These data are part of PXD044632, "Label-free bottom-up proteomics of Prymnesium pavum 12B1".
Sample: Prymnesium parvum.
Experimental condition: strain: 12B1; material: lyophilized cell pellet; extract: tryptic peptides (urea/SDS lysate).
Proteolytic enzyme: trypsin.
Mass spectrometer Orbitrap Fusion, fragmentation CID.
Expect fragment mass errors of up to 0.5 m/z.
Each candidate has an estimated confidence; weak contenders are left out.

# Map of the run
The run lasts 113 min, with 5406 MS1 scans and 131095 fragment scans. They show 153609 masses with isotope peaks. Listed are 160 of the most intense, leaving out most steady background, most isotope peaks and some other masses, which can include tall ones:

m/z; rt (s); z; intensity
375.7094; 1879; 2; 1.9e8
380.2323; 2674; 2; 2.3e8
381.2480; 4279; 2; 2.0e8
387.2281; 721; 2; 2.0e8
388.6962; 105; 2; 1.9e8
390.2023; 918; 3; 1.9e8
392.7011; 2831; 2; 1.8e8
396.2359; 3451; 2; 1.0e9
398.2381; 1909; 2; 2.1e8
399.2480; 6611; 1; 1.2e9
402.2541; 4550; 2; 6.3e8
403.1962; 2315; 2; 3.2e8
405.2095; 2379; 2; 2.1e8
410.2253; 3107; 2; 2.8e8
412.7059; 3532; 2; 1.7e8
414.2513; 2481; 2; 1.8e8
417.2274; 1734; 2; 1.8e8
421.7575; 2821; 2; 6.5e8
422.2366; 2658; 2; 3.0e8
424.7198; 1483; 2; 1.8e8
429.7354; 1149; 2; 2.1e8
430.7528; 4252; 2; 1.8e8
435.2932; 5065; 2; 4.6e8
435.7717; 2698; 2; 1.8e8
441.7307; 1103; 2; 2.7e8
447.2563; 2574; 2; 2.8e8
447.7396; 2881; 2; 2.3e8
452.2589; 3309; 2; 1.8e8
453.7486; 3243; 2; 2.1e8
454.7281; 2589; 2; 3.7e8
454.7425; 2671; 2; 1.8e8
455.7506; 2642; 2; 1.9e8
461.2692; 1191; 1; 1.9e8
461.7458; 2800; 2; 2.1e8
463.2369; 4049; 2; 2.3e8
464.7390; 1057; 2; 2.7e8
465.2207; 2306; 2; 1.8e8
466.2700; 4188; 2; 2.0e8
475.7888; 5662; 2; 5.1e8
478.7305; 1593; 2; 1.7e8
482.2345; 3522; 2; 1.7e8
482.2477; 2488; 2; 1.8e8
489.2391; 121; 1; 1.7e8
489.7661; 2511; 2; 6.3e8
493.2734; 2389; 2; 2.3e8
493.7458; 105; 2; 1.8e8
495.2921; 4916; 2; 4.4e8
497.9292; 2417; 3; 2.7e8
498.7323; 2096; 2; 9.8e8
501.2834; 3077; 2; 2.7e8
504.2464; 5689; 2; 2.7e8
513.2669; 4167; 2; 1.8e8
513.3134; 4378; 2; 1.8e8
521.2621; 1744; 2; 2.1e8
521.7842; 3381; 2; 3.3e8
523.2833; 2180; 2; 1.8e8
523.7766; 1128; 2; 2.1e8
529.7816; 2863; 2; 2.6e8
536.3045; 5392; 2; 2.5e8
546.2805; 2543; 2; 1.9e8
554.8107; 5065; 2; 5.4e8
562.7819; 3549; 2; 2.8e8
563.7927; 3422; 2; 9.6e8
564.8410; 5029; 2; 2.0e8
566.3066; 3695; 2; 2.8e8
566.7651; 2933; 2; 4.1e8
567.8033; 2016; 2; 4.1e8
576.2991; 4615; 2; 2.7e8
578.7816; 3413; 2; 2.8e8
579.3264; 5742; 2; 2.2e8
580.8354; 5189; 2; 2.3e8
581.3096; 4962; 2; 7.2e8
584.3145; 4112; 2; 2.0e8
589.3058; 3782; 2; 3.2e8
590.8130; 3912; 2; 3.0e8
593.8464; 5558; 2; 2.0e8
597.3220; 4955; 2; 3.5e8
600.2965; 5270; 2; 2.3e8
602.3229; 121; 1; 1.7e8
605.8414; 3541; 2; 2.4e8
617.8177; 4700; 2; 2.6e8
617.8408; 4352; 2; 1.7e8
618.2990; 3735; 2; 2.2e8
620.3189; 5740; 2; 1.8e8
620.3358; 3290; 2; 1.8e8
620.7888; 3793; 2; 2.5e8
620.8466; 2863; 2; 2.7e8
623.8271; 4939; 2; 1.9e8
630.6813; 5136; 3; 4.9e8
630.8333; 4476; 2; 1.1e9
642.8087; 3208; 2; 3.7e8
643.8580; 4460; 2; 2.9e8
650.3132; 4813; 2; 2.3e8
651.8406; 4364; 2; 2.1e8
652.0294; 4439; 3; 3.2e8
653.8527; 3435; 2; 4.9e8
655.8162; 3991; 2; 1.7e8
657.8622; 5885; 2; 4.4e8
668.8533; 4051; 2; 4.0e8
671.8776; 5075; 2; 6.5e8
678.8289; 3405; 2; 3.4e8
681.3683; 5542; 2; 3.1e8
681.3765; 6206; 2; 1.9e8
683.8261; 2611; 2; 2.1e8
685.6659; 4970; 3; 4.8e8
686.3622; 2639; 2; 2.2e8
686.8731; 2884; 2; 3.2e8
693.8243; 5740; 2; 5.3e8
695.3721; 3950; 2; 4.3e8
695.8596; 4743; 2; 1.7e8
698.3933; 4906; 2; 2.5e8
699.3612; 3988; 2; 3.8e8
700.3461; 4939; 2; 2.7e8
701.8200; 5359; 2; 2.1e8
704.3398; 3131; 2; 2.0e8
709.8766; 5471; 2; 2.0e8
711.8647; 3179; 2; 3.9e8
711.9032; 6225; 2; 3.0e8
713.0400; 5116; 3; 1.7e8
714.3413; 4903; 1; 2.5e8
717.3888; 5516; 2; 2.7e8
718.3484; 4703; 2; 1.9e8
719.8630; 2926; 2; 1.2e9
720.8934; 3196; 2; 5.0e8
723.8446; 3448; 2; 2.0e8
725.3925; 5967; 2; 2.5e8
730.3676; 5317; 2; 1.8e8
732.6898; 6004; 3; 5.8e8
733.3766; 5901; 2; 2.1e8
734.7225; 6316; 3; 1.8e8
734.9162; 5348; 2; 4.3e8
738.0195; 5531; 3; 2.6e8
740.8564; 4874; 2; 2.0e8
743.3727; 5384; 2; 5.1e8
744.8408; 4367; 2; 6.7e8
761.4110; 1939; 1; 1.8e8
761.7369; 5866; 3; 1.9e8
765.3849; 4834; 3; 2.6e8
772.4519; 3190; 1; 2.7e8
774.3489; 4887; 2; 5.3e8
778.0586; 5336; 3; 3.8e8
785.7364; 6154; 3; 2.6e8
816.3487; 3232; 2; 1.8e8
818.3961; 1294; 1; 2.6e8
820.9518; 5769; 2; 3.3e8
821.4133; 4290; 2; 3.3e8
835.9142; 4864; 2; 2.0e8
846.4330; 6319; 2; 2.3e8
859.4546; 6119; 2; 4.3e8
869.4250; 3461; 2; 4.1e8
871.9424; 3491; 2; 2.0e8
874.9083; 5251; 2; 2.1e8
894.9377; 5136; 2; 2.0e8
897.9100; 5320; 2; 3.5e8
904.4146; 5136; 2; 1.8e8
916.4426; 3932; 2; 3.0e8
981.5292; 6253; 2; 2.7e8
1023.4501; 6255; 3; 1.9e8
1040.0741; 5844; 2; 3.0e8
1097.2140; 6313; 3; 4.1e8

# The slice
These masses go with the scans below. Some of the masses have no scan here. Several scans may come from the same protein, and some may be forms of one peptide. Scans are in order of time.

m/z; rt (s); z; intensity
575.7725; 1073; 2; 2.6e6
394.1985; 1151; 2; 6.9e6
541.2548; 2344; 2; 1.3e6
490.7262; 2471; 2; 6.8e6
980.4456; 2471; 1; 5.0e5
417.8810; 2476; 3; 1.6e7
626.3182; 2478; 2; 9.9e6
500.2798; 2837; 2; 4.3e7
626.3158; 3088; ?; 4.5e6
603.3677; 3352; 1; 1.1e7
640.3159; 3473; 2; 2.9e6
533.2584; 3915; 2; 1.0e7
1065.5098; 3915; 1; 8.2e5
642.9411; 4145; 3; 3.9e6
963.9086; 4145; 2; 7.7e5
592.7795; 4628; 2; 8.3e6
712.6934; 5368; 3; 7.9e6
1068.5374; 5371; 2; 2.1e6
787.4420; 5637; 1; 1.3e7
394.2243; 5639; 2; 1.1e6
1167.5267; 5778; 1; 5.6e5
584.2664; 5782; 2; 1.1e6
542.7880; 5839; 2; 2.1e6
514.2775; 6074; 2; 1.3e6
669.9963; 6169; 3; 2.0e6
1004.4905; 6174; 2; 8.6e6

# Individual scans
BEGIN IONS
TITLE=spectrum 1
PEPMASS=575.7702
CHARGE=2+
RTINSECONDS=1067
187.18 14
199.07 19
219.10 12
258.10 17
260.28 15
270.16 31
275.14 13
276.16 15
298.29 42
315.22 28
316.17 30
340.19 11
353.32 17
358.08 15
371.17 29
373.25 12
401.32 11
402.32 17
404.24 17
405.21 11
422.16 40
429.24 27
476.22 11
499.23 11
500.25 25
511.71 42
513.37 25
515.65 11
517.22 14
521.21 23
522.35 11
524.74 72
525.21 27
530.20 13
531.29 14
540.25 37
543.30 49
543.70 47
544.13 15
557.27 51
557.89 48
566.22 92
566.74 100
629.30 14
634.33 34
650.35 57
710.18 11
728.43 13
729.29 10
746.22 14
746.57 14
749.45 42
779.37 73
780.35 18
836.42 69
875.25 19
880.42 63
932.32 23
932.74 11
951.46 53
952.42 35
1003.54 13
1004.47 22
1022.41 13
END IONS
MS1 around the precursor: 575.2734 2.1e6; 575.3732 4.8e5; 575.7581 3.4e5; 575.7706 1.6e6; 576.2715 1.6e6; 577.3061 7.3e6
Hits:
* AGWSDTEKEK, 99%
From: Uncharacterized protein (AB1Y20_015497, A0AB34JXC7)
Fragment matches: {"276.16": "y2", "404.24": "y3", "634.33": "y5", "749.45": "y6", "836.42": "y7", "1022.41": "y8", "511.71": "y8++", "540.25": "y9++", "315.22": "b3", "402.32": "b4", "517.22": "b5", "875.25": "b8", "1004.47": "b9", "258.10": "y2-H2O", "499.23": "b5-H2O", "566.74": "parent-H2O++"}

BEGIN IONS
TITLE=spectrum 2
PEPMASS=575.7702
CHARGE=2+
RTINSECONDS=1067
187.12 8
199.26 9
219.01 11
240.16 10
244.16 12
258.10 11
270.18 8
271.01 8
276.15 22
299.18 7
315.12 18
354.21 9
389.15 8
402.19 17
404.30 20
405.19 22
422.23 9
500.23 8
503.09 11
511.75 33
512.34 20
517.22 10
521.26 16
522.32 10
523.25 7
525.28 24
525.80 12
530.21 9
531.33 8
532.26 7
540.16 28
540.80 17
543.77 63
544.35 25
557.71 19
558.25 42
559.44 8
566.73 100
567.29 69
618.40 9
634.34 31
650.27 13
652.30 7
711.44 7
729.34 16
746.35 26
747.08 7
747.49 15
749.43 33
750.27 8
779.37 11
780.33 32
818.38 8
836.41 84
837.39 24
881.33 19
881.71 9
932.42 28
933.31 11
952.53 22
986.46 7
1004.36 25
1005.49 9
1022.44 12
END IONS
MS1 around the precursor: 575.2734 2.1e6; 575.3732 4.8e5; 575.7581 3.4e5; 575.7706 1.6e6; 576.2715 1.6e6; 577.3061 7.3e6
Same precursor as scan 1 and at about the same time. Recurring here: scan 1's b9, y2, y3, y5, y6, y7, y8 and y8++.
Hits:
* AGWSDTEKEK, 99%
From: Uncharacterized protein (AB1Y20_015497, A0AB34JXC7)
Fragment matches: {"276.15": "y2", "404.30": "y3", "634.34": "y5", "749.43": "y6", "836.41": "y7", "1022.44": "y8", "511.75": "y8++", "315.12": "b3", "402.19": "b4", "517.22": "b5", "618.40": "b6", "1004.36": "b9", "258.10": "y2-H2O", "818.38": "y7-H2O", "500.23": "b5-NH3", "729.34": "b7-H2O", "986.46": "b9-H2O", "566.73": "parent-H2O++", "750.27": "y6 13C", "837.39": "y7 13C"}

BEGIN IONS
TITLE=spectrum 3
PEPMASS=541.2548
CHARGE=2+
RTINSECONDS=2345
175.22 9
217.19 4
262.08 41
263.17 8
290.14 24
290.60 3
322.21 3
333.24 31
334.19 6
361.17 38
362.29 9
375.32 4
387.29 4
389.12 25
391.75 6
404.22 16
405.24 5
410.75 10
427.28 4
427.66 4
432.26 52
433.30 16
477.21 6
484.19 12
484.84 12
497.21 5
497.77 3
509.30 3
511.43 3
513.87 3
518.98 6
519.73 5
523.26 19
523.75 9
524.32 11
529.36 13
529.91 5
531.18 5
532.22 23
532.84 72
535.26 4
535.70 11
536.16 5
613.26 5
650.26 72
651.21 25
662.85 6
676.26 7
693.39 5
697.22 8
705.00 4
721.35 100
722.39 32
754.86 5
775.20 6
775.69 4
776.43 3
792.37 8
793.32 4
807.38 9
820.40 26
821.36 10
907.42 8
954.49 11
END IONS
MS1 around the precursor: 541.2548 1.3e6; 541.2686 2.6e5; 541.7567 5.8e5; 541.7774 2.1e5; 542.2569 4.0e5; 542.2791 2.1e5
Hits:
* GGFVANM(ox)VDR, 99%
From: Uncharacterized protein (AB1Y20_015497, A0AB34JXC7)
Fragment matches: {"175.22": "y1", "290.14": "y2", "389.12": "y3", "536.16": "y4", "650.26": "y5", "721.35": "y6", "820.40": "y7", "410.75": "y7++", "484.19": "y8++", "262.08": "b3", "361.17": "b4", "432.26": "b5", "693.39": "b7", "792.37": "b8", "907.42": "b9", "676.26": "b7-NH3", "333.24": "a4", "404.22": "a5", "532.22": "parent-H2O++", "362.29": "b4 13C", "433.30": "b5 13C", "651.21": "y5 13C", "722.39": "y6 13C", "793.32": "b8 13C", "821.36": "y7 13C"}

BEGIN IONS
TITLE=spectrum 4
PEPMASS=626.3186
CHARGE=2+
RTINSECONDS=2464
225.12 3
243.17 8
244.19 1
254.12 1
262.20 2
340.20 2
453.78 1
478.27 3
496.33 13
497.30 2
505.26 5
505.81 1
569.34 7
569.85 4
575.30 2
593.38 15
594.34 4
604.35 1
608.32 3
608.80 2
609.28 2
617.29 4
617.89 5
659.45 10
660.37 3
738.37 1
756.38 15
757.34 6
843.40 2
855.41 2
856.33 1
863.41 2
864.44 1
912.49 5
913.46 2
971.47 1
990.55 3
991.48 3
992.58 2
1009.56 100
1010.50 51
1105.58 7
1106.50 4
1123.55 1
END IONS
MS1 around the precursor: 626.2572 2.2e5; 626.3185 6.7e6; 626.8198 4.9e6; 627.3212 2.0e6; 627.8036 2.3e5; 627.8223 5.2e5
Hits:
* GGKPGVYPSFDK, 99%
From: Chlorophyll a-b binding protein, chloroplastic (AB1Y20_000216, A0AB34K7V6)
Fragment matches: {"262.20": "y2", "593.38": "y5", "756.38": "y6", "912.49": "y8", "1009.56": "y9", "505.26": "y9++", "569.34": "y10++", "243.17": "b3", "340.20": "b4", "659.45": "b7", "990.55": "b10", "1105.58": "b11", "991.48": "y9-H2O", "225.12": "b3-H2O", "496.33": "b6 or y4", "617.29": "parent-H2O++", "594.34": "y5 13C", "660.37": "b7 13C", "757.34": "y6 13C", "913.46": "y8 13C", "1010.50": "y9 13C", "1106.50": "b11 13C"}

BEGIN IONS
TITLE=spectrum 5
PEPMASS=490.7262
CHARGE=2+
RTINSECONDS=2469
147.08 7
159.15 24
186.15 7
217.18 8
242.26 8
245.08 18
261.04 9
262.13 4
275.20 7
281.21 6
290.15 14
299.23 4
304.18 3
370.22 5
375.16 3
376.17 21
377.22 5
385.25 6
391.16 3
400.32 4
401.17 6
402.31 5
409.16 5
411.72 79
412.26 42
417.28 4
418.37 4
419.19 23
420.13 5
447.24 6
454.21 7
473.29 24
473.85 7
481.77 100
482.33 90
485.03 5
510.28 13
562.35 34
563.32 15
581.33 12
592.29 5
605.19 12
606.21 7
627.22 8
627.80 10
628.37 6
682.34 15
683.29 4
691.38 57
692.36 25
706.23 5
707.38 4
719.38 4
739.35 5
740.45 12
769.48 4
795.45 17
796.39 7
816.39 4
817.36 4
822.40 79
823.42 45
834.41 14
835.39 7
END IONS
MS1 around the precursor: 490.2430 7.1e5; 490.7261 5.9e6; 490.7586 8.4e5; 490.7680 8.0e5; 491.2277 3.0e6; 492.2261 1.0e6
Hits:
* SAMEWTQK, 99%
From: Uncharacterized protein (AB1Y20_015497, A0AB34JXC7)
Fragment matches: {"147.08": "y1", "275.20": "y2", "376.17": "y3", "562.35": "y4", "691.38": "y5", "822.40": "y6", "411.72": "y6++", "447.24": "y7++", "290.15": "b3", "419.19": "b4", "605.19": "b5", "706.23": "b6", "834.41": "b7", "401.17": "b4-H2O", "816.39": "b7-H2O", "391.16": "a4", "481.77": "parent-H2O++", "377.22": "y3 13C", "420.13": "b4 13C", "563.32": "y4 13C", "692.36": "y5 13C", "823.42": "y6 13C", "835.39": "b7 13C"}

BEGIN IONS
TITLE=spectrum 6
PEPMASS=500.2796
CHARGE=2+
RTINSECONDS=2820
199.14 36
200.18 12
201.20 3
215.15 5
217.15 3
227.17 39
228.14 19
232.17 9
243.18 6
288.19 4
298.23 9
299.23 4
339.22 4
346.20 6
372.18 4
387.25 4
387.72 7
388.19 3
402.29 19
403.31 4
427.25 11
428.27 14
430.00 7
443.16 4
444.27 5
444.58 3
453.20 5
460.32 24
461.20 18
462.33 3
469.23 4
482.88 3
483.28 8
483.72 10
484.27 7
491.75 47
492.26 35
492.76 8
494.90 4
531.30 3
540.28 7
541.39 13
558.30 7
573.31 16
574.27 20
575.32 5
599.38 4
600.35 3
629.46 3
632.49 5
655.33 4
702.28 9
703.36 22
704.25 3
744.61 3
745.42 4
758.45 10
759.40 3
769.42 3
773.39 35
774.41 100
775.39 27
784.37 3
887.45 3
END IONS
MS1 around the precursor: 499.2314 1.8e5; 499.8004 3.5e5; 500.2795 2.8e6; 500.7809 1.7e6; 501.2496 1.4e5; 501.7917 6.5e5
Hits:
* LIAELNNGR, 50%
* LLAELNNGR, 25%
* LLAEINNGR, 25%
Mass alone cannot separate the I and L versions.
From: Chlorophyll a-b binding protein, chloroplastic (AB1Y20_000216, A0AB34K7V6)
Fragment matches (top candidate): {"232.17": "y2", "346.20": "y3", "460.32": "y4", "573.31": "y5", "702.28": "y6", "773.39": "y7", "227.17": "b2", "298.23": "b3", "427.25": "b4", "540.28": "b5", "215.15": "y2-NH3", "443.16": "y4-NH3", "199.14": "a2", "491.75": "parent-H2O++", "492.26": "parent-NH3++"}

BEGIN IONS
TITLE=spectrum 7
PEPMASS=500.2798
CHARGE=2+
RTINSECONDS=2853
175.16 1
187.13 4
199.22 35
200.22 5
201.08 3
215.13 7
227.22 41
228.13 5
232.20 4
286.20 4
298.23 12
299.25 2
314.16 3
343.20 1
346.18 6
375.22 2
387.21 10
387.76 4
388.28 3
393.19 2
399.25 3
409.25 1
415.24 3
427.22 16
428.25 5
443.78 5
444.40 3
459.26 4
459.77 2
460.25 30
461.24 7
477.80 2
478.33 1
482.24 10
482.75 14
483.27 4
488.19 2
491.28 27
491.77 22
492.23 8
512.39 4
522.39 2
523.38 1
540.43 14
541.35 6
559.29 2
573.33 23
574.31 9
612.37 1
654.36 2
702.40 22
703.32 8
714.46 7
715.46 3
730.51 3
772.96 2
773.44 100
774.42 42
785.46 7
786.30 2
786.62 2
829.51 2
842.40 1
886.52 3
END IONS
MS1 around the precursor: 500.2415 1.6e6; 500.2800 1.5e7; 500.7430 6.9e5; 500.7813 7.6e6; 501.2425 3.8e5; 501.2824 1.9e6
Hits:
* LIAELNNGR, 50%
* LLAELNNGR, 25%
* LLAEINNGR, 25%
Mass alone cannot separate the I and L versions.
From: Chlorophyll a-b binding protein, chloroplastic (AB1Y20_000216, A0AB34K7V6)
Fragment matches (top candidate): {"175.16": "y1", "232.20": "y2", "346.18": "y3", "460.25": "y4", "573.33": "y5", "702.40": "y6", "773.44": "y7", "387.21": "y7++", "886.52": "y8", "443.78": "y8++", "227.22": "b2", "298.23": "b3", "427.22": "b4", "540.43": "b5", "215.13": "y2-NH3", "522.39": "b5-H2O", "199.22": "a2", "399.25": "a4", "512.39": "a5", "491.28": "parent-H2O++", "428.25": "b4 13C", "461.24": "y4 13C", "541.35": "b5 13C", "574.31": "y5 13C", "703.32": "y6 13C", "774.42": "y7 13C"}

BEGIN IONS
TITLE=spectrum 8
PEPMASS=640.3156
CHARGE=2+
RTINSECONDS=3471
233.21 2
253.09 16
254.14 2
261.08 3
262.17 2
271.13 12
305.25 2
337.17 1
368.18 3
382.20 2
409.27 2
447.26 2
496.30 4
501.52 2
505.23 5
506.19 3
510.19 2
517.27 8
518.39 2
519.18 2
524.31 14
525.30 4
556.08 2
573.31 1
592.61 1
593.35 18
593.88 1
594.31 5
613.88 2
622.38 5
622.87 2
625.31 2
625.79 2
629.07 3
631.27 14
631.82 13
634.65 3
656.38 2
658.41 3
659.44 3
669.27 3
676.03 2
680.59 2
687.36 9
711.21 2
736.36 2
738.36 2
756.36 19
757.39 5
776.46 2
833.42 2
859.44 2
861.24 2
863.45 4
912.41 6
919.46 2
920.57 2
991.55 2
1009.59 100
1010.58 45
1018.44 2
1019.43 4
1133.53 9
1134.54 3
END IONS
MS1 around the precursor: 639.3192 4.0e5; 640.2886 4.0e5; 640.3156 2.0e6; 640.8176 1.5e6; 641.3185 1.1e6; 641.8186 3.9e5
Relative to scan 4, this peptide measures about 27.99 Da heavier. Recurring here: that scan's y5, y6, y8, y9 and y9++. Shifted by that mass: that scan's b3 to 271.13, b4 to 368.18, b7 to 687.36, b10 to 1018.44, b11 to 1133.53.
Hits:
* (fo)-GGKPGVYPSFDK, 80%
From: Chlorophyll a-b binding protein, chloroplastic (AB1Y20_000216, A0AB34K7V6), if the peptide is right
Fragment matches: {"593.35": "y5", "756.36": "y6", "912.41": "y8", "1009.59": "y9", "505.23": "y9++", "271.13": "b3", "368.18": "b4", "524.31": "b6", "687.36": "b7", "1018.44": "b10", "1133.53": "b11", "991.55": "y9-H2O", "253.09": "b3-H2O", "669.27": "b7-H2O", "659.44": "a7", "631.27": "parent-H2O++", "525.30": "b6 13C", "757.39": "y6 13C", "1010.58": "y9 13C", "1134.54": "b11 13C"}

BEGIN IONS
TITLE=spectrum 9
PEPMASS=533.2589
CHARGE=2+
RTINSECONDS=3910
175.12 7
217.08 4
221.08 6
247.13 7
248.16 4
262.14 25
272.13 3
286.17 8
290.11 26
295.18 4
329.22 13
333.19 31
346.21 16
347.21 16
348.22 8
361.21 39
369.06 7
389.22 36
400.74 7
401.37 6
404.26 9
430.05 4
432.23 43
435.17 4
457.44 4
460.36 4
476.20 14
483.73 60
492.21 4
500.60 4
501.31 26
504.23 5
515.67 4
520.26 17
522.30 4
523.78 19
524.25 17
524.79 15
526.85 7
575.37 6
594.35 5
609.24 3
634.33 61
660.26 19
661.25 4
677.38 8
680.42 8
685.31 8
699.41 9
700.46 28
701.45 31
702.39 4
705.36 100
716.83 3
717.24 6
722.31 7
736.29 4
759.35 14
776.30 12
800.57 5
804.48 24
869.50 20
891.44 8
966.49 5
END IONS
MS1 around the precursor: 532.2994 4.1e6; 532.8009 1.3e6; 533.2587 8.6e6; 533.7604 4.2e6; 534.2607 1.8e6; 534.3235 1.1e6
Compared with scan 3, the neutral mass is about 15.99 Da lighter. The peaks in common include scan 3's b3, b4, b5, y1, y2 and y3. Shifted by that mass: that scan's b7 to 677.38, b8 to 776.30, b9 to 891.44, y4 to 520.26, y5 to 634.33.
Hits:
* GGFVANMVDR, 99%
From: Uncharacterized protein (AB1Y20_015497, A0AB34JXC7)
Fragment matches: {"175.12": "y1", "290.11": "y2", "389.22": "y3", "520.26": "y4", "634.33": "y5", "705.36": "y6", "804.48": "y7", "476.20": "y8++", "262.14": "b3", "361.21": "b4", "432.23": "b5", "677.38": "b7", "776.30": "b8", "891.44": "b9", "272.13": "y2-H2O", "660.26": "b7-NH3", "759.35": "b8-NH3", "333.19": "a4", "404.26": "a5", "524.25": "parent-H2O++", "661.25": "b7-NH3 13C"}

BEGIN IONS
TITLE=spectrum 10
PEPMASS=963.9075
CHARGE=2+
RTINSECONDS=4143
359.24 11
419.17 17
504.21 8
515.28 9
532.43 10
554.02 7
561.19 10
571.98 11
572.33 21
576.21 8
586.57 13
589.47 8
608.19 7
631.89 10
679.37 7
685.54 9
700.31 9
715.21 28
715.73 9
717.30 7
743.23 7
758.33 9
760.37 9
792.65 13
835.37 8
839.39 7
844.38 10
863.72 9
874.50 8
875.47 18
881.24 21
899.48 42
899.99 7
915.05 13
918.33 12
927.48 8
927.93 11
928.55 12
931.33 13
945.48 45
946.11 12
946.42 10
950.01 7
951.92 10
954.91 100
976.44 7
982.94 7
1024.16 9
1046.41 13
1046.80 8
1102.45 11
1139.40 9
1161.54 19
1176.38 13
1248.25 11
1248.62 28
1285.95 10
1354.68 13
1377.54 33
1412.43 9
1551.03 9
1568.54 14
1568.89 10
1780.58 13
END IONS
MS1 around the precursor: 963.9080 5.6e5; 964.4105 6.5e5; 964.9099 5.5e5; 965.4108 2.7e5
Hits:
* EC(cam)FIESDMAEEARPDK, 99%
From: Uncharacterized protein (AB1Y20_015497, A0AB34JXC7)
Fragment matches: {"359.24": "y3", "515.28": "y4", "715.21": "y6", "844.38": "y7", "1046.41": "y9", "1161.54": "y10", "1248.62": "y11", "1377.54": "y12", "899.48": "y15++", "679.37": "b5", "881.24": "b7", "1412.43": "b12", "1568.54": "b13", "1780.58": "b15", "572.33": "y10-H2O++", "419.17": "b3-H2O", "954.91": "parent-H2O++"}

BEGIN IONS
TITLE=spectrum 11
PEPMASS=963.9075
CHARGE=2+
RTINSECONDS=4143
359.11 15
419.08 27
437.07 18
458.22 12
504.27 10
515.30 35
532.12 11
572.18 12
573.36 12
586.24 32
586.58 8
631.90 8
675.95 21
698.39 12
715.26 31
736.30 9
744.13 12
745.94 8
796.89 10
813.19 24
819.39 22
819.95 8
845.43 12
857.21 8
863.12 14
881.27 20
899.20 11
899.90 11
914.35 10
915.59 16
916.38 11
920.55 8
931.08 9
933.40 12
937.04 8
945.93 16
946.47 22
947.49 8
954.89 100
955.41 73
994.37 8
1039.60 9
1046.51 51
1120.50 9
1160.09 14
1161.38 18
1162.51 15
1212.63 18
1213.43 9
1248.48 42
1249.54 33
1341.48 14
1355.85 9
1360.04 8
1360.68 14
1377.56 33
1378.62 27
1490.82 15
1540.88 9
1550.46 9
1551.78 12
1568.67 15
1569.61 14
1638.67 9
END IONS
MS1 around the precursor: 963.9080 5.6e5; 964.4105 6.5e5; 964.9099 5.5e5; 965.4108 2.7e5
Same precursor as scan 10 and at about the same time. The peaks in common include that scan's b13, y3, y4, y6, y9, y10, y11 and y12.
Hits:
* EC(cam)FIESDMAEEARPDK, 99%
From: Uncharacterized protein (AB1Y20_015497, A0AB34JXC7)
Fragment matches: {"359.11": "y3", "515.30": "y4", "586.24": "y5", "715.26": "y6", "915.59": "y8", "458.22": "y8++", "1046.51": "y9", "1161.38": "y10", "1248.48": "y11", "1377.56": "y12", "1490.82": "y13", "745.94": "y13++", "819.39": "y14++", "437.07": "b3", "881.27": "b7", "1341.48": "b11", "1568.67": "b13", "698.39": "y6-NH3", "419.08": "b3-H2O", "532.12": "b4-H2O", "863.12": "b7-H2O", "994.37": "b8-H2O", "1550.46": "b13-H2O", "954.89": "parent-H2O++", "1162.51": "y10 13C", "1249.54": "y11 13C", "1378.62": "y12 13C", "1569.61": "b13 13C"}

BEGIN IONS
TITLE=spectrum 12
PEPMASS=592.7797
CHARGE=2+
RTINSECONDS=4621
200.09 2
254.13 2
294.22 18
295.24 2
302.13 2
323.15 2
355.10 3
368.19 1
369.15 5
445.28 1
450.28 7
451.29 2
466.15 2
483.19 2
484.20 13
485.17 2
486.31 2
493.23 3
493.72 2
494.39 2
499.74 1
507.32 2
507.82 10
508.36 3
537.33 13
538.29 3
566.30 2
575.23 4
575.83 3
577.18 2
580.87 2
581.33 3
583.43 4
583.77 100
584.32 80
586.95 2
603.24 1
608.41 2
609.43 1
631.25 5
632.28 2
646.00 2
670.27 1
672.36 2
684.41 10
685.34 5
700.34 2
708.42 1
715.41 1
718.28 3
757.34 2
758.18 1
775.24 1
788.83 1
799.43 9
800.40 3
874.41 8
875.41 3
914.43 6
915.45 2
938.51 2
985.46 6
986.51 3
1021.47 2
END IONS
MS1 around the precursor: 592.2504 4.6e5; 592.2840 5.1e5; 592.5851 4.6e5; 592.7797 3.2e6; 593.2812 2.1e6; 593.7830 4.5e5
Hits:
* QAADDFSGVFK, 99%
From: Uncharacterized protein (AB1Y20_015497, A0AB34JXC7)
Fragment matches: {"294.22": "y2", "450.28": "y4", "537.33": "y5", "684.41": "y6", "799.43": "y7", "914.43": "y8", "985.46": "y9", "493.23": "y9++", "369.15": "b4-NH3", "483.19": "b5-H2O", "484.20": "b5-NH3", "631.25": "b6-NH3", "718.28": "b7-NH3", "874.41": "b9-NH3", "1021.47": "b10-NH3", "583.77": "parent-H2O++", "451.29": "y4 13C", "485.17": "b5-NH3 13C", "538.29": "y5 13C", "632.28": "b6-NH3 13C", "685.34": "y6 13C", "800.40": "y7 13C", "875.41": "b9-NH3 13C", "915.45": "y8 13C", "986.51": "y9 13C"}

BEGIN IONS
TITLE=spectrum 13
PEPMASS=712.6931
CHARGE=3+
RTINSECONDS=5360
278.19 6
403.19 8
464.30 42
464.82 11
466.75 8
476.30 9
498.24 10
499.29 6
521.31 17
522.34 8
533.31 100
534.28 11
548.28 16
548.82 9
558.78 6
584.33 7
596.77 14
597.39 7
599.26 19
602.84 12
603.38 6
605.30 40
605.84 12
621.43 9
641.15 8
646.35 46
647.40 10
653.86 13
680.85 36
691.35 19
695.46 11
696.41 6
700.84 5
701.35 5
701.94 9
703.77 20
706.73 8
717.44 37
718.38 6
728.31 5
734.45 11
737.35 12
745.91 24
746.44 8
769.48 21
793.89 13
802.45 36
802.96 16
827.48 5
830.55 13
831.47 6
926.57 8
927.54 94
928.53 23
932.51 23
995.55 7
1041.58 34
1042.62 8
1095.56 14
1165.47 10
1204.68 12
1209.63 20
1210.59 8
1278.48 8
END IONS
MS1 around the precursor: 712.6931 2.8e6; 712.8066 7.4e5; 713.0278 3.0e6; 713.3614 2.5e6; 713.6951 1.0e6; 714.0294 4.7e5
Hits:
* KC(cam)NPVIGYYNPLALGEEAK, 99%
From: Chlorophyll a-b binding protein, chloroplastic (AB1Y20_000216, A0AB34K7V6)
Fragment matches: {"476.30": "y4", "533.31": "y5", "646.35": "y6", "717.44": "y7", "830.55": "y8", "927.54": "y9", "464.30": "y9++", "1041.58": "y10", "521.31": "y10++", "1204.68": "y11", "602.84": "y11++", "403.19": "b3", "599.26": "b5", "932.51": "b8", "466.75": "b8++", "1095.56": "b9", "548.28": "b9++", "1209.63": "b10", "605.30": "b10++", "653.86": "b11++", "745.91": "b13++", "802.45": "b14++", "695.46": "b6-NH3", "701.35": "b12-H2O++", "769.48": "b7 or y14++", "706.73": "parent-H2O+++", "534.28": "y5 13C", "647.40": "y6 13C", "696.41": "b6-NH3 13C", "718.38": "y7 13C", "831.47": "y8 13C", "928.53": "y9 13C", "1042.62": "y10 13C", "1210.59": "b10 13C"}

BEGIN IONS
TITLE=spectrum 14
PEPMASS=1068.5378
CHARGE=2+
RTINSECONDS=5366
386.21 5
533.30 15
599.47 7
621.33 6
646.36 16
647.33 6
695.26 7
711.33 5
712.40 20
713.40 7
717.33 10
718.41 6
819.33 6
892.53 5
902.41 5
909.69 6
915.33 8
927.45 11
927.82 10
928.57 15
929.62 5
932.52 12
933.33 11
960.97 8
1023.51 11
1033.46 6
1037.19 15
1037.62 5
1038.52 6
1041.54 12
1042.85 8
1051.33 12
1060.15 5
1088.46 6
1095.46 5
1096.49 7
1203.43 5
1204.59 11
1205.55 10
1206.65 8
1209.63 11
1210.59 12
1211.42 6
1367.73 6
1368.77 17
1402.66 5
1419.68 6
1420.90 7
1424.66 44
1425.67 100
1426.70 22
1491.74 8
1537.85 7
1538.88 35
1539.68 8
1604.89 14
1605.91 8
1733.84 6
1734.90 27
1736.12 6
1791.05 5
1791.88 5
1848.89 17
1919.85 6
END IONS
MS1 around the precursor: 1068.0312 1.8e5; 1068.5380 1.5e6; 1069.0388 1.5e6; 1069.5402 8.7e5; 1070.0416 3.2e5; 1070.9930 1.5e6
Same neutral mass as scan 13, in a different charge state and at about the same time. The peaks in common include that scan's b9, b10, y5, y6, y7, y9, y10 and y11.
Hits:
* KC(cam)NPVIGYYNPLALGEEAK, 99%
From: Chlorophyll a-b binding protein, chloroplastic (AB1Y20_000216, A0AB34K7V6)
Fragment matches: {"533.30": "y5", "646.36": "y6", "717.33": "y7", "927.45": "y9", "1041.54": "y10", "1204.59": "y11", "1367.73": "y12", "1424.66": "y13", "1537.85": "y14", "1733.84": "y16", "599.47": "b5", "712.40": "b6", "932.52": "b8", "1095.46": "b9", "1209.63": "b10", "1419.68": "b12", "1023.51": "y10-H2O", "386.21": "b3-NH3", "695.26": "b6-NH3", "1402.66": "b12-NH3", "647.33": "y6 13C", "713.40": "b6 13C", "718.41": "y7 13C", "1205.55": "y11 13C"}

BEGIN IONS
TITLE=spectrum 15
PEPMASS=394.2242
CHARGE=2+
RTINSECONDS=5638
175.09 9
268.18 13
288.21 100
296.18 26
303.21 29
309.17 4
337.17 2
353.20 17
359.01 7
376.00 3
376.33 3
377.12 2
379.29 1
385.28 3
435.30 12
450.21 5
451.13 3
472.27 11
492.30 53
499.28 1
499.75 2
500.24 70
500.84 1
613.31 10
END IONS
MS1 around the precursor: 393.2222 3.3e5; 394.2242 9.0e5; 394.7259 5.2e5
Hits:
* (pyro)-QAIGFLR, 99%
From: a variant or close relative of Chlorophyll a-b binding protein, chloroplastic (AB1Y20_000216, A0AB34K7V6)
Fragment matches: {"175.09": "y1", "288.21": "y2", "435.30": "y3", "492.30": "y4", "303.21": "y5++", "296.18": "b3", "353.20": "b4", "500.24": "b5", "613.31": "b6", "268.18": "a3", "472.27": "a5", "385.28": "parent-H2O++"}

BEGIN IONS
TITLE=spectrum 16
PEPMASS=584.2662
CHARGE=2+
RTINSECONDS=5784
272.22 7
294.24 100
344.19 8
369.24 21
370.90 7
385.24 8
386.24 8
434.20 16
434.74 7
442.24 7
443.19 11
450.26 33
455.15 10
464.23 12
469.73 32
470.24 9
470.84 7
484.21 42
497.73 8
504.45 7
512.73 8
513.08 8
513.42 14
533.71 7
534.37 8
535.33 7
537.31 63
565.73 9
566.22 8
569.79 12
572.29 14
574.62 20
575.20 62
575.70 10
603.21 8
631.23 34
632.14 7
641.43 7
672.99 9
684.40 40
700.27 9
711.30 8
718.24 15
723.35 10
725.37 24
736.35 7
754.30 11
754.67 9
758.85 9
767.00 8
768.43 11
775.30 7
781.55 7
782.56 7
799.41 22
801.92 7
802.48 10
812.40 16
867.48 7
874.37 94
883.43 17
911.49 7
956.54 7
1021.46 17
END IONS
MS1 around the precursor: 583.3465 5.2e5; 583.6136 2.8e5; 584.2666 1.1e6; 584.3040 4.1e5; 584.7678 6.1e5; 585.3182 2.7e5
Against scan 12, the neutral mass is about 17.03 Da lighter. Recurring here: scan 12's y2, y4, y5, y6 and y7.
Hits:
* (pyro)-QAADDFSGVFK, 99%
From: Uncharacterized protein (AB1Y20_015497, A0AB34JXC7)
Fragment matches: {"294.24": "y2", "450.26": "y4", "537.31": "y5", "684.40": "y6", "799.41": "y7", "369.24": "b4", "484.21": "b5", "631.23": "b6", "718.24": "b7", "775.30": "b8", "874.37": "b9", "1021.46": "b10", "700.27": "b7-H2O", "603.21": "a6", "575.20": "parent-H2O++", "632.14": "b6 13C"}

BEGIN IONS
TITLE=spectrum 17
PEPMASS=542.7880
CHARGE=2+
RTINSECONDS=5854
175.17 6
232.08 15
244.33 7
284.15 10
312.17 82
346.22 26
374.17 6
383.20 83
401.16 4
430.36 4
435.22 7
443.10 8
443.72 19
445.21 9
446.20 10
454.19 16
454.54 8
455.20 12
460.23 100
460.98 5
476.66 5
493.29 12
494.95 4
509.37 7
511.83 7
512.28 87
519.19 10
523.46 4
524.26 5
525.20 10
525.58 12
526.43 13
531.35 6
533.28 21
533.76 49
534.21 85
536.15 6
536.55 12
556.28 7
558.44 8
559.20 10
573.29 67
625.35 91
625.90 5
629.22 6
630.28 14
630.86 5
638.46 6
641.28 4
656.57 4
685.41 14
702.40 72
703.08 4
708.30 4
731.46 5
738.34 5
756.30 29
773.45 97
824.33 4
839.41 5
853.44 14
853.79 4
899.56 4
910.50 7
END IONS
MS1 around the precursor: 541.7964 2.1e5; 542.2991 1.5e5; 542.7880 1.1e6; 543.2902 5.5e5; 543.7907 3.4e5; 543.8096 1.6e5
Hits:
* (fo)-GLLAEINNGR, 75%
* (fo)-GLIAELNNGR, 15%
Mass alone cannot separate the I and L versions.
From: Chlorophyll a-b binding protein, chloroplastic (AB1Y20_000216, A0AB34K7V6)
Fragment matches (top candidate): {"175.17": "y1", "232.08": "y2", "346.22": "y3", "460.23": "y4", "573.29": "y5", "702.40": "y6", "773.45": "y7", "443.72": "y8++", "312.17": "b3", "383.20": "b4", "512.28": "b5", "625.35": "b6", "853.44": "b8", "910.50": "b9", "443.10": "y4-NH3", "556.28": "y5-NH3", "685.41": "y6-NH3", "756.30": "y7-NH3", "284.15": "a3", "534.21": "parent-H2O++"}

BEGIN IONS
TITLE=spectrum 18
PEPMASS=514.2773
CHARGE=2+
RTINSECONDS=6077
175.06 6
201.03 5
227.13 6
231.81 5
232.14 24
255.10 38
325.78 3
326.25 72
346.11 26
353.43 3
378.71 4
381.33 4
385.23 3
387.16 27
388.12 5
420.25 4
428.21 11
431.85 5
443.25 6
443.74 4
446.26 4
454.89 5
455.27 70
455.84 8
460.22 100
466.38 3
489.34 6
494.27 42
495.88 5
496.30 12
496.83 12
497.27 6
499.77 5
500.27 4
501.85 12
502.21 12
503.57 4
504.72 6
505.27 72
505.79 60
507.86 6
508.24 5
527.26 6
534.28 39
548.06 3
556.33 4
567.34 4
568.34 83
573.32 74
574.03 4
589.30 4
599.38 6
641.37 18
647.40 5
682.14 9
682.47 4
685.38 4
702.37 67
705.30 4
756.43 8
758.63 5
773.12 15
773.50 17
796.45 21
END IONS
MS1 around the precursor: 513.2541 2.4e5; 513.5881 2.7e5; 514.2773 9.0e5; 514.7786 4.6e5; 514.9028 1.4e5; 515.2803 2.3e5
Hits:
* (fo)-LLAEINNGR, 65%
* (fo)-LIAELNNGR, 15%
* (fo)-LLAELNNGR, 10%
Mass alone cannot separate the I and L versions.
From: Chlorophyll a-b binding protein, chloroplastic (AB1Y20_000216, A0AB34K7V6)
Fragment matches (top candidate): {"175.06": "y1", "232.14": "y2", "346.11": "y3", "460.22": "y4", "573.32": "y5", "702.37": "y6", "773.50": "y7", "387.16": "y7++", "255.10": "b2", "326.25": "b3", "455.27": "b4", "568.34": "b5", "682.47": "b6", "796.45": "b7", "443.25": "y4-NH3", "556.33": "y5-NH3", "685.38": "y6-NH3", "756.43": "y7-NH3", "227.13": "a2", "505.27": "parent-H2O++"}

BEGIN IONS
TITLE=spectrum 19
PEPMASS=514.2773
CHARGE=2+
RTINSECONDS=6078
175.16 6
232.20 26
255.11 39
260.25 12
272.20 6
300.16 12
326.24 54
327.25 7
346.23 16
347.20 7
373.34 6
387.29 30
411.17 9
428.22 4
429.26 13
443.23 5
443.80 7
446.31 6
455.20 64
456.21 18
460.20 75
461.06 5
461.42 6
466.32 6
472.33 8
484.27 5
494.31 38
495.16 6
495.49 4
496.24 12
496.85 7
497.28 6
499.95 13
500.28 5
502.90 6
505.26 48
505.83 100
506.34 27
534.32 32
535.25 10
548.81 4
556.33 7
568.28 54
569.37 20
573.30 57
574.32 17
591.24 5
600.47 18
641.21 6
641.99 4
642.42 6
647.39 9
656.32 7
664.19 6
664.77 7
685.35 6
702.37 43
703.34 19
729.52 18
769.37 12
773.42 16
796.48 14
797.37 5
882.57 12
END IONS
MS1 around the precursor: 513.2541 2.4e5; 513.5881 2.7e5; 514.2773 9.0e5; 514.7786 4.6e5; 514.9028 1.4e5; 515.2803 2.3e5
Hits:
* (fo)-LLAEINNGR, 65%
* (fo)-LIAELNNGR, 15%
* (fo)-LLAELNNGR, 10%
Mass alone cannot separate the I and L versions.
From: Chlorophyll a-b binding protein, chloroplastic (AB1Y20_000216, A0AB34K7V6)
Fragment matches (top candidate): {"175.16": "y1", "232.20": "y2", "346.23": "y3", "460.20": "y4", "573.30": "y5", "702.37": "y6", "773.42": "y7", "387.29": "y7++", "443.80": "y8++", "255.11": "b2", "326.24": "b3", "455.20": "b4", "568.28": "b5", "796.48": "b7", "443.23": "y4-NH3", "556.33": "y5-NH3", "685.35": "y6-NH3", "505.26": "parent-H2O++", "456.21": "b4 13C", "461.06": "y4 13C", "569.37": "b5 13C", "574.32": "y5 13C", "703.34": "y6 13C", "797.37": "b7 13C"}

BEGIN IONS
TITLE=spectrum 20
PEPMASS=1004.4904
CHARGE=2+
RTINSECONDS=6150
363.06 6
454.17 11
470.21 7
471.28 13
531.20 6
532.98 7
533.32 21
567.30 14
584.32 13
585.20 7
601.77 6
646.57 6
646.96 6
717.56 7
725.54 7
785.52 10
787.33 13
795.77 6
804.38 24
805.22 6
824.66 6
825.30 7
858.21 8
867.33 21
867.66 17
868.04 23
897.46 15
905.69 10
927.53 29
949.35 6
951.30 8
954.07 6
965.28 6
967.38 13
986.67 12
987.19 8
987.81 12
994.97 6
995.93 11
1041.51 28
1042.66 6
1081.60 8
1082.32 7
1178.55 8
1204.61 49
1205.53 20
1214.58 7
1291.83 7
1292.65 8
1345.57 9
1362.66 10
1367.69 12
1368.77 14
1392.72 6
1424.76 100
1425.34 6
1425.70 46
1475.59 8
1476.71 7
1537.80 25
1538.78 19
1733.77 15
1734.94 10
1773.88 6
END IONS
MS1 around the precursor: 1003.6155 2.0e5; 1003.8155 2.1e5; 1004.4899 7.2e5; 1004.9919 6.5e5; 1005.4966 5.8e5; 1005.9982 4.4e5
Relative to scan 13, this peptide measures about 128.09 Da lighter. Recurring here: that scan's y5, y7, y9, y10 and y11. Shifted by that mass: that scan's b5 to 471.28 (b4 here), b8 to 804.38 (b7 here), b9 to 967.38 (b8 here), b10 to 1081.60 (b9 here).
Hits:
* C(cam)NPVIGYYNPLALGEEAK, 99%
From: Chlorophyll a-b binding protein, chloroplastic (AB1Y20_000216, A0AB34K7V6)
Fragment matches: {"533.32": "y5", "717.56": "y7", "927.53": "y9", "1041.51": "y10", "1204.61": "y11", "1367.69": "y12", "1424.76": "y13", "1537.80": "y14", "867.33": "y16++", "471.28": "b4", "584.32": "b5", "804.38": "b7", "967.38": "b8", "1081.60": "b9", "1178.55": "b10", "1362.66": "b12", "454.17": "b4-NH3", "567.30": "b5-NH3", "787.33": "b7-NH3", "949.35": "b8-H2O", "1345.57": "b12-NH3", "1773.88": "b16-NH3", "805.22": "b7 13C", "1042.66": "y10 13C", "1205.53": "y11 13C", "1538.78": "y14 13C"}

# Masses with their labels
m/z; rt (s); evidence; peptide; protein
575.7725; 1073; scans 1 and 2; AGWSDTEKEK; Uncharacterized protein (A0AB34JXC7)
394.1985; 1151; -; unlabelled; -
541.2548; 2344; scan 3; GGFVANM(ox)VDR; Uncharacterized protein (A0AB34JXC7)
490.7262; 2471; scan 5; SAMEWTQK; Uncharacterized protein (A0AB34JXC7)
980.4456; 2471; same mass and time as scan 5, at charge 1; SAMEWTQK; Uncharacterized protein (A0AB34JXC7)
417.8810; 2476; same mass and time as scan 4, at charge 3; GGKPGVYPSFDK; Chlorophyll a-b binding protein, chloroplastic (A0AB34K7V6)
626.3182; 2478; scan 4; GGKPGVYPSFDK; Chlorophyll a-b binding protein, chloroplastic (A0AB34K7V6)
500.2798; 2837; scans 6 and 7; LIAELNNGR (I or L uncertain); Chlorophyll a-b binding protein, chloroplastic (A0AB34K7V6)
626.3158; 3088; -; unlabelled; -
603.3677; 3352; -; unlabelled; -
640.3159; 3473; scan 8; (fo)-GGKPGVYPSFDK (uncertain); Chlorophyll a-b binding protein, chloroplastic (A0AB34K7V6), if the peptide is right
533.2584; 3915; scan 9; GGFVANMVDR; Uncharacterized protein (A0AB34JXC7)
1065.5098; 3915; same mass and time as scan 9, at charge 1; GGFVANMVDR; Uncharacterized protein (A0AB34JXC7)
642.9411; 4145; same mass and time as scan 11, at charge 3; EC(cam)FIESDMAEEARPDK; Uncharacterized protein (A0AB34JXC7)
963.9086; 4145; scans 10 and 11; EC(cam)FIESDMAEEARPDK; Uncharacterized protein (A0AB34JXC7)
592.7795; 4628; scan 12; QAADDFSGVFK; Uncharacterized protein (A0AB34JXC7)
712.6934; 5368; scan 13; KC(cam)NPVIGYYNPLALGEEAK; Chlorophyll a-b binding protein, chloroplastic (A0AB34K7V6)
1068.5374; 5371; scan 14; KC(cam)NPVIGYYNPLALGEEAK; Chlorophyll a-b binding protein, chloroplastic (A0AB34K7V6)
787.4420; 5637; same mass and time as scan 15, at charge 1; (pyro)-QAIGFLR; a variant or close relative of Chlorophyll a-b binding protein, chloroplastic (A0AB34K7V6)
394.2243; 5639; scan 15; (pyro)-QAIGFLR; a variant or close relative of Chlorophyll a-b binding protein, chloroplastic (A0AB34K7V6)
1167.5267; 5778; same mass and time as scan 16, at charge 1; (pyro)-QAADDFSGVFK; Uncharacterized protein (A0AB34JXC7)
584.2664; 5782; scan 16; (pyro)-QAADDFSGVFK; Uncharacterized protein (A0AB34JXC7)
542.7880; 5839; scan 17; (fo)-GLLAEINNGR (I or L uncertain); Chlorophyll a-b binding protein, chloroplastic (A0AB34K7V6)
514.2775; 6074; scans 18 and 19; (fo)-LLAEINNGR (I or L uncertain); Chlorophyll a-b binding protein, chloroplastic (A0AB34K7V6)
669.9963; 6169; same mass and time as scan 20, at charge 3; C(cam)NPVIGYYNPLALGEEAK; Chlorophyll a-b binding protein, chloroplastic (A0AB34K7V6)
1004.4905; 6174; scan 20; C(cam)NPVIGYYNPLALGEEAK; Chlorophyll a-b binding protein, chloroplastic (A0AB34K7V6)

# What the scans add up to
- Scans 1, 2, 3, 5, 9, 10, 11, 12 and 16: 5 peptides of Uncharacterized protein (AB1Y20_015497, A0AB34JXC7). These scans cover residues 12-22, 135-170 and 269-276 of its 314 residues.
- Scans 4, 6, 7, 13, 14, 15, 17, 18, 19 and 20: 7 peptides of Chlorophyll a-b binding protein, chloroplastic (AB1Y20_000216, A0AB34K7V6) or of its close relatives. Scan 8 may belong here too.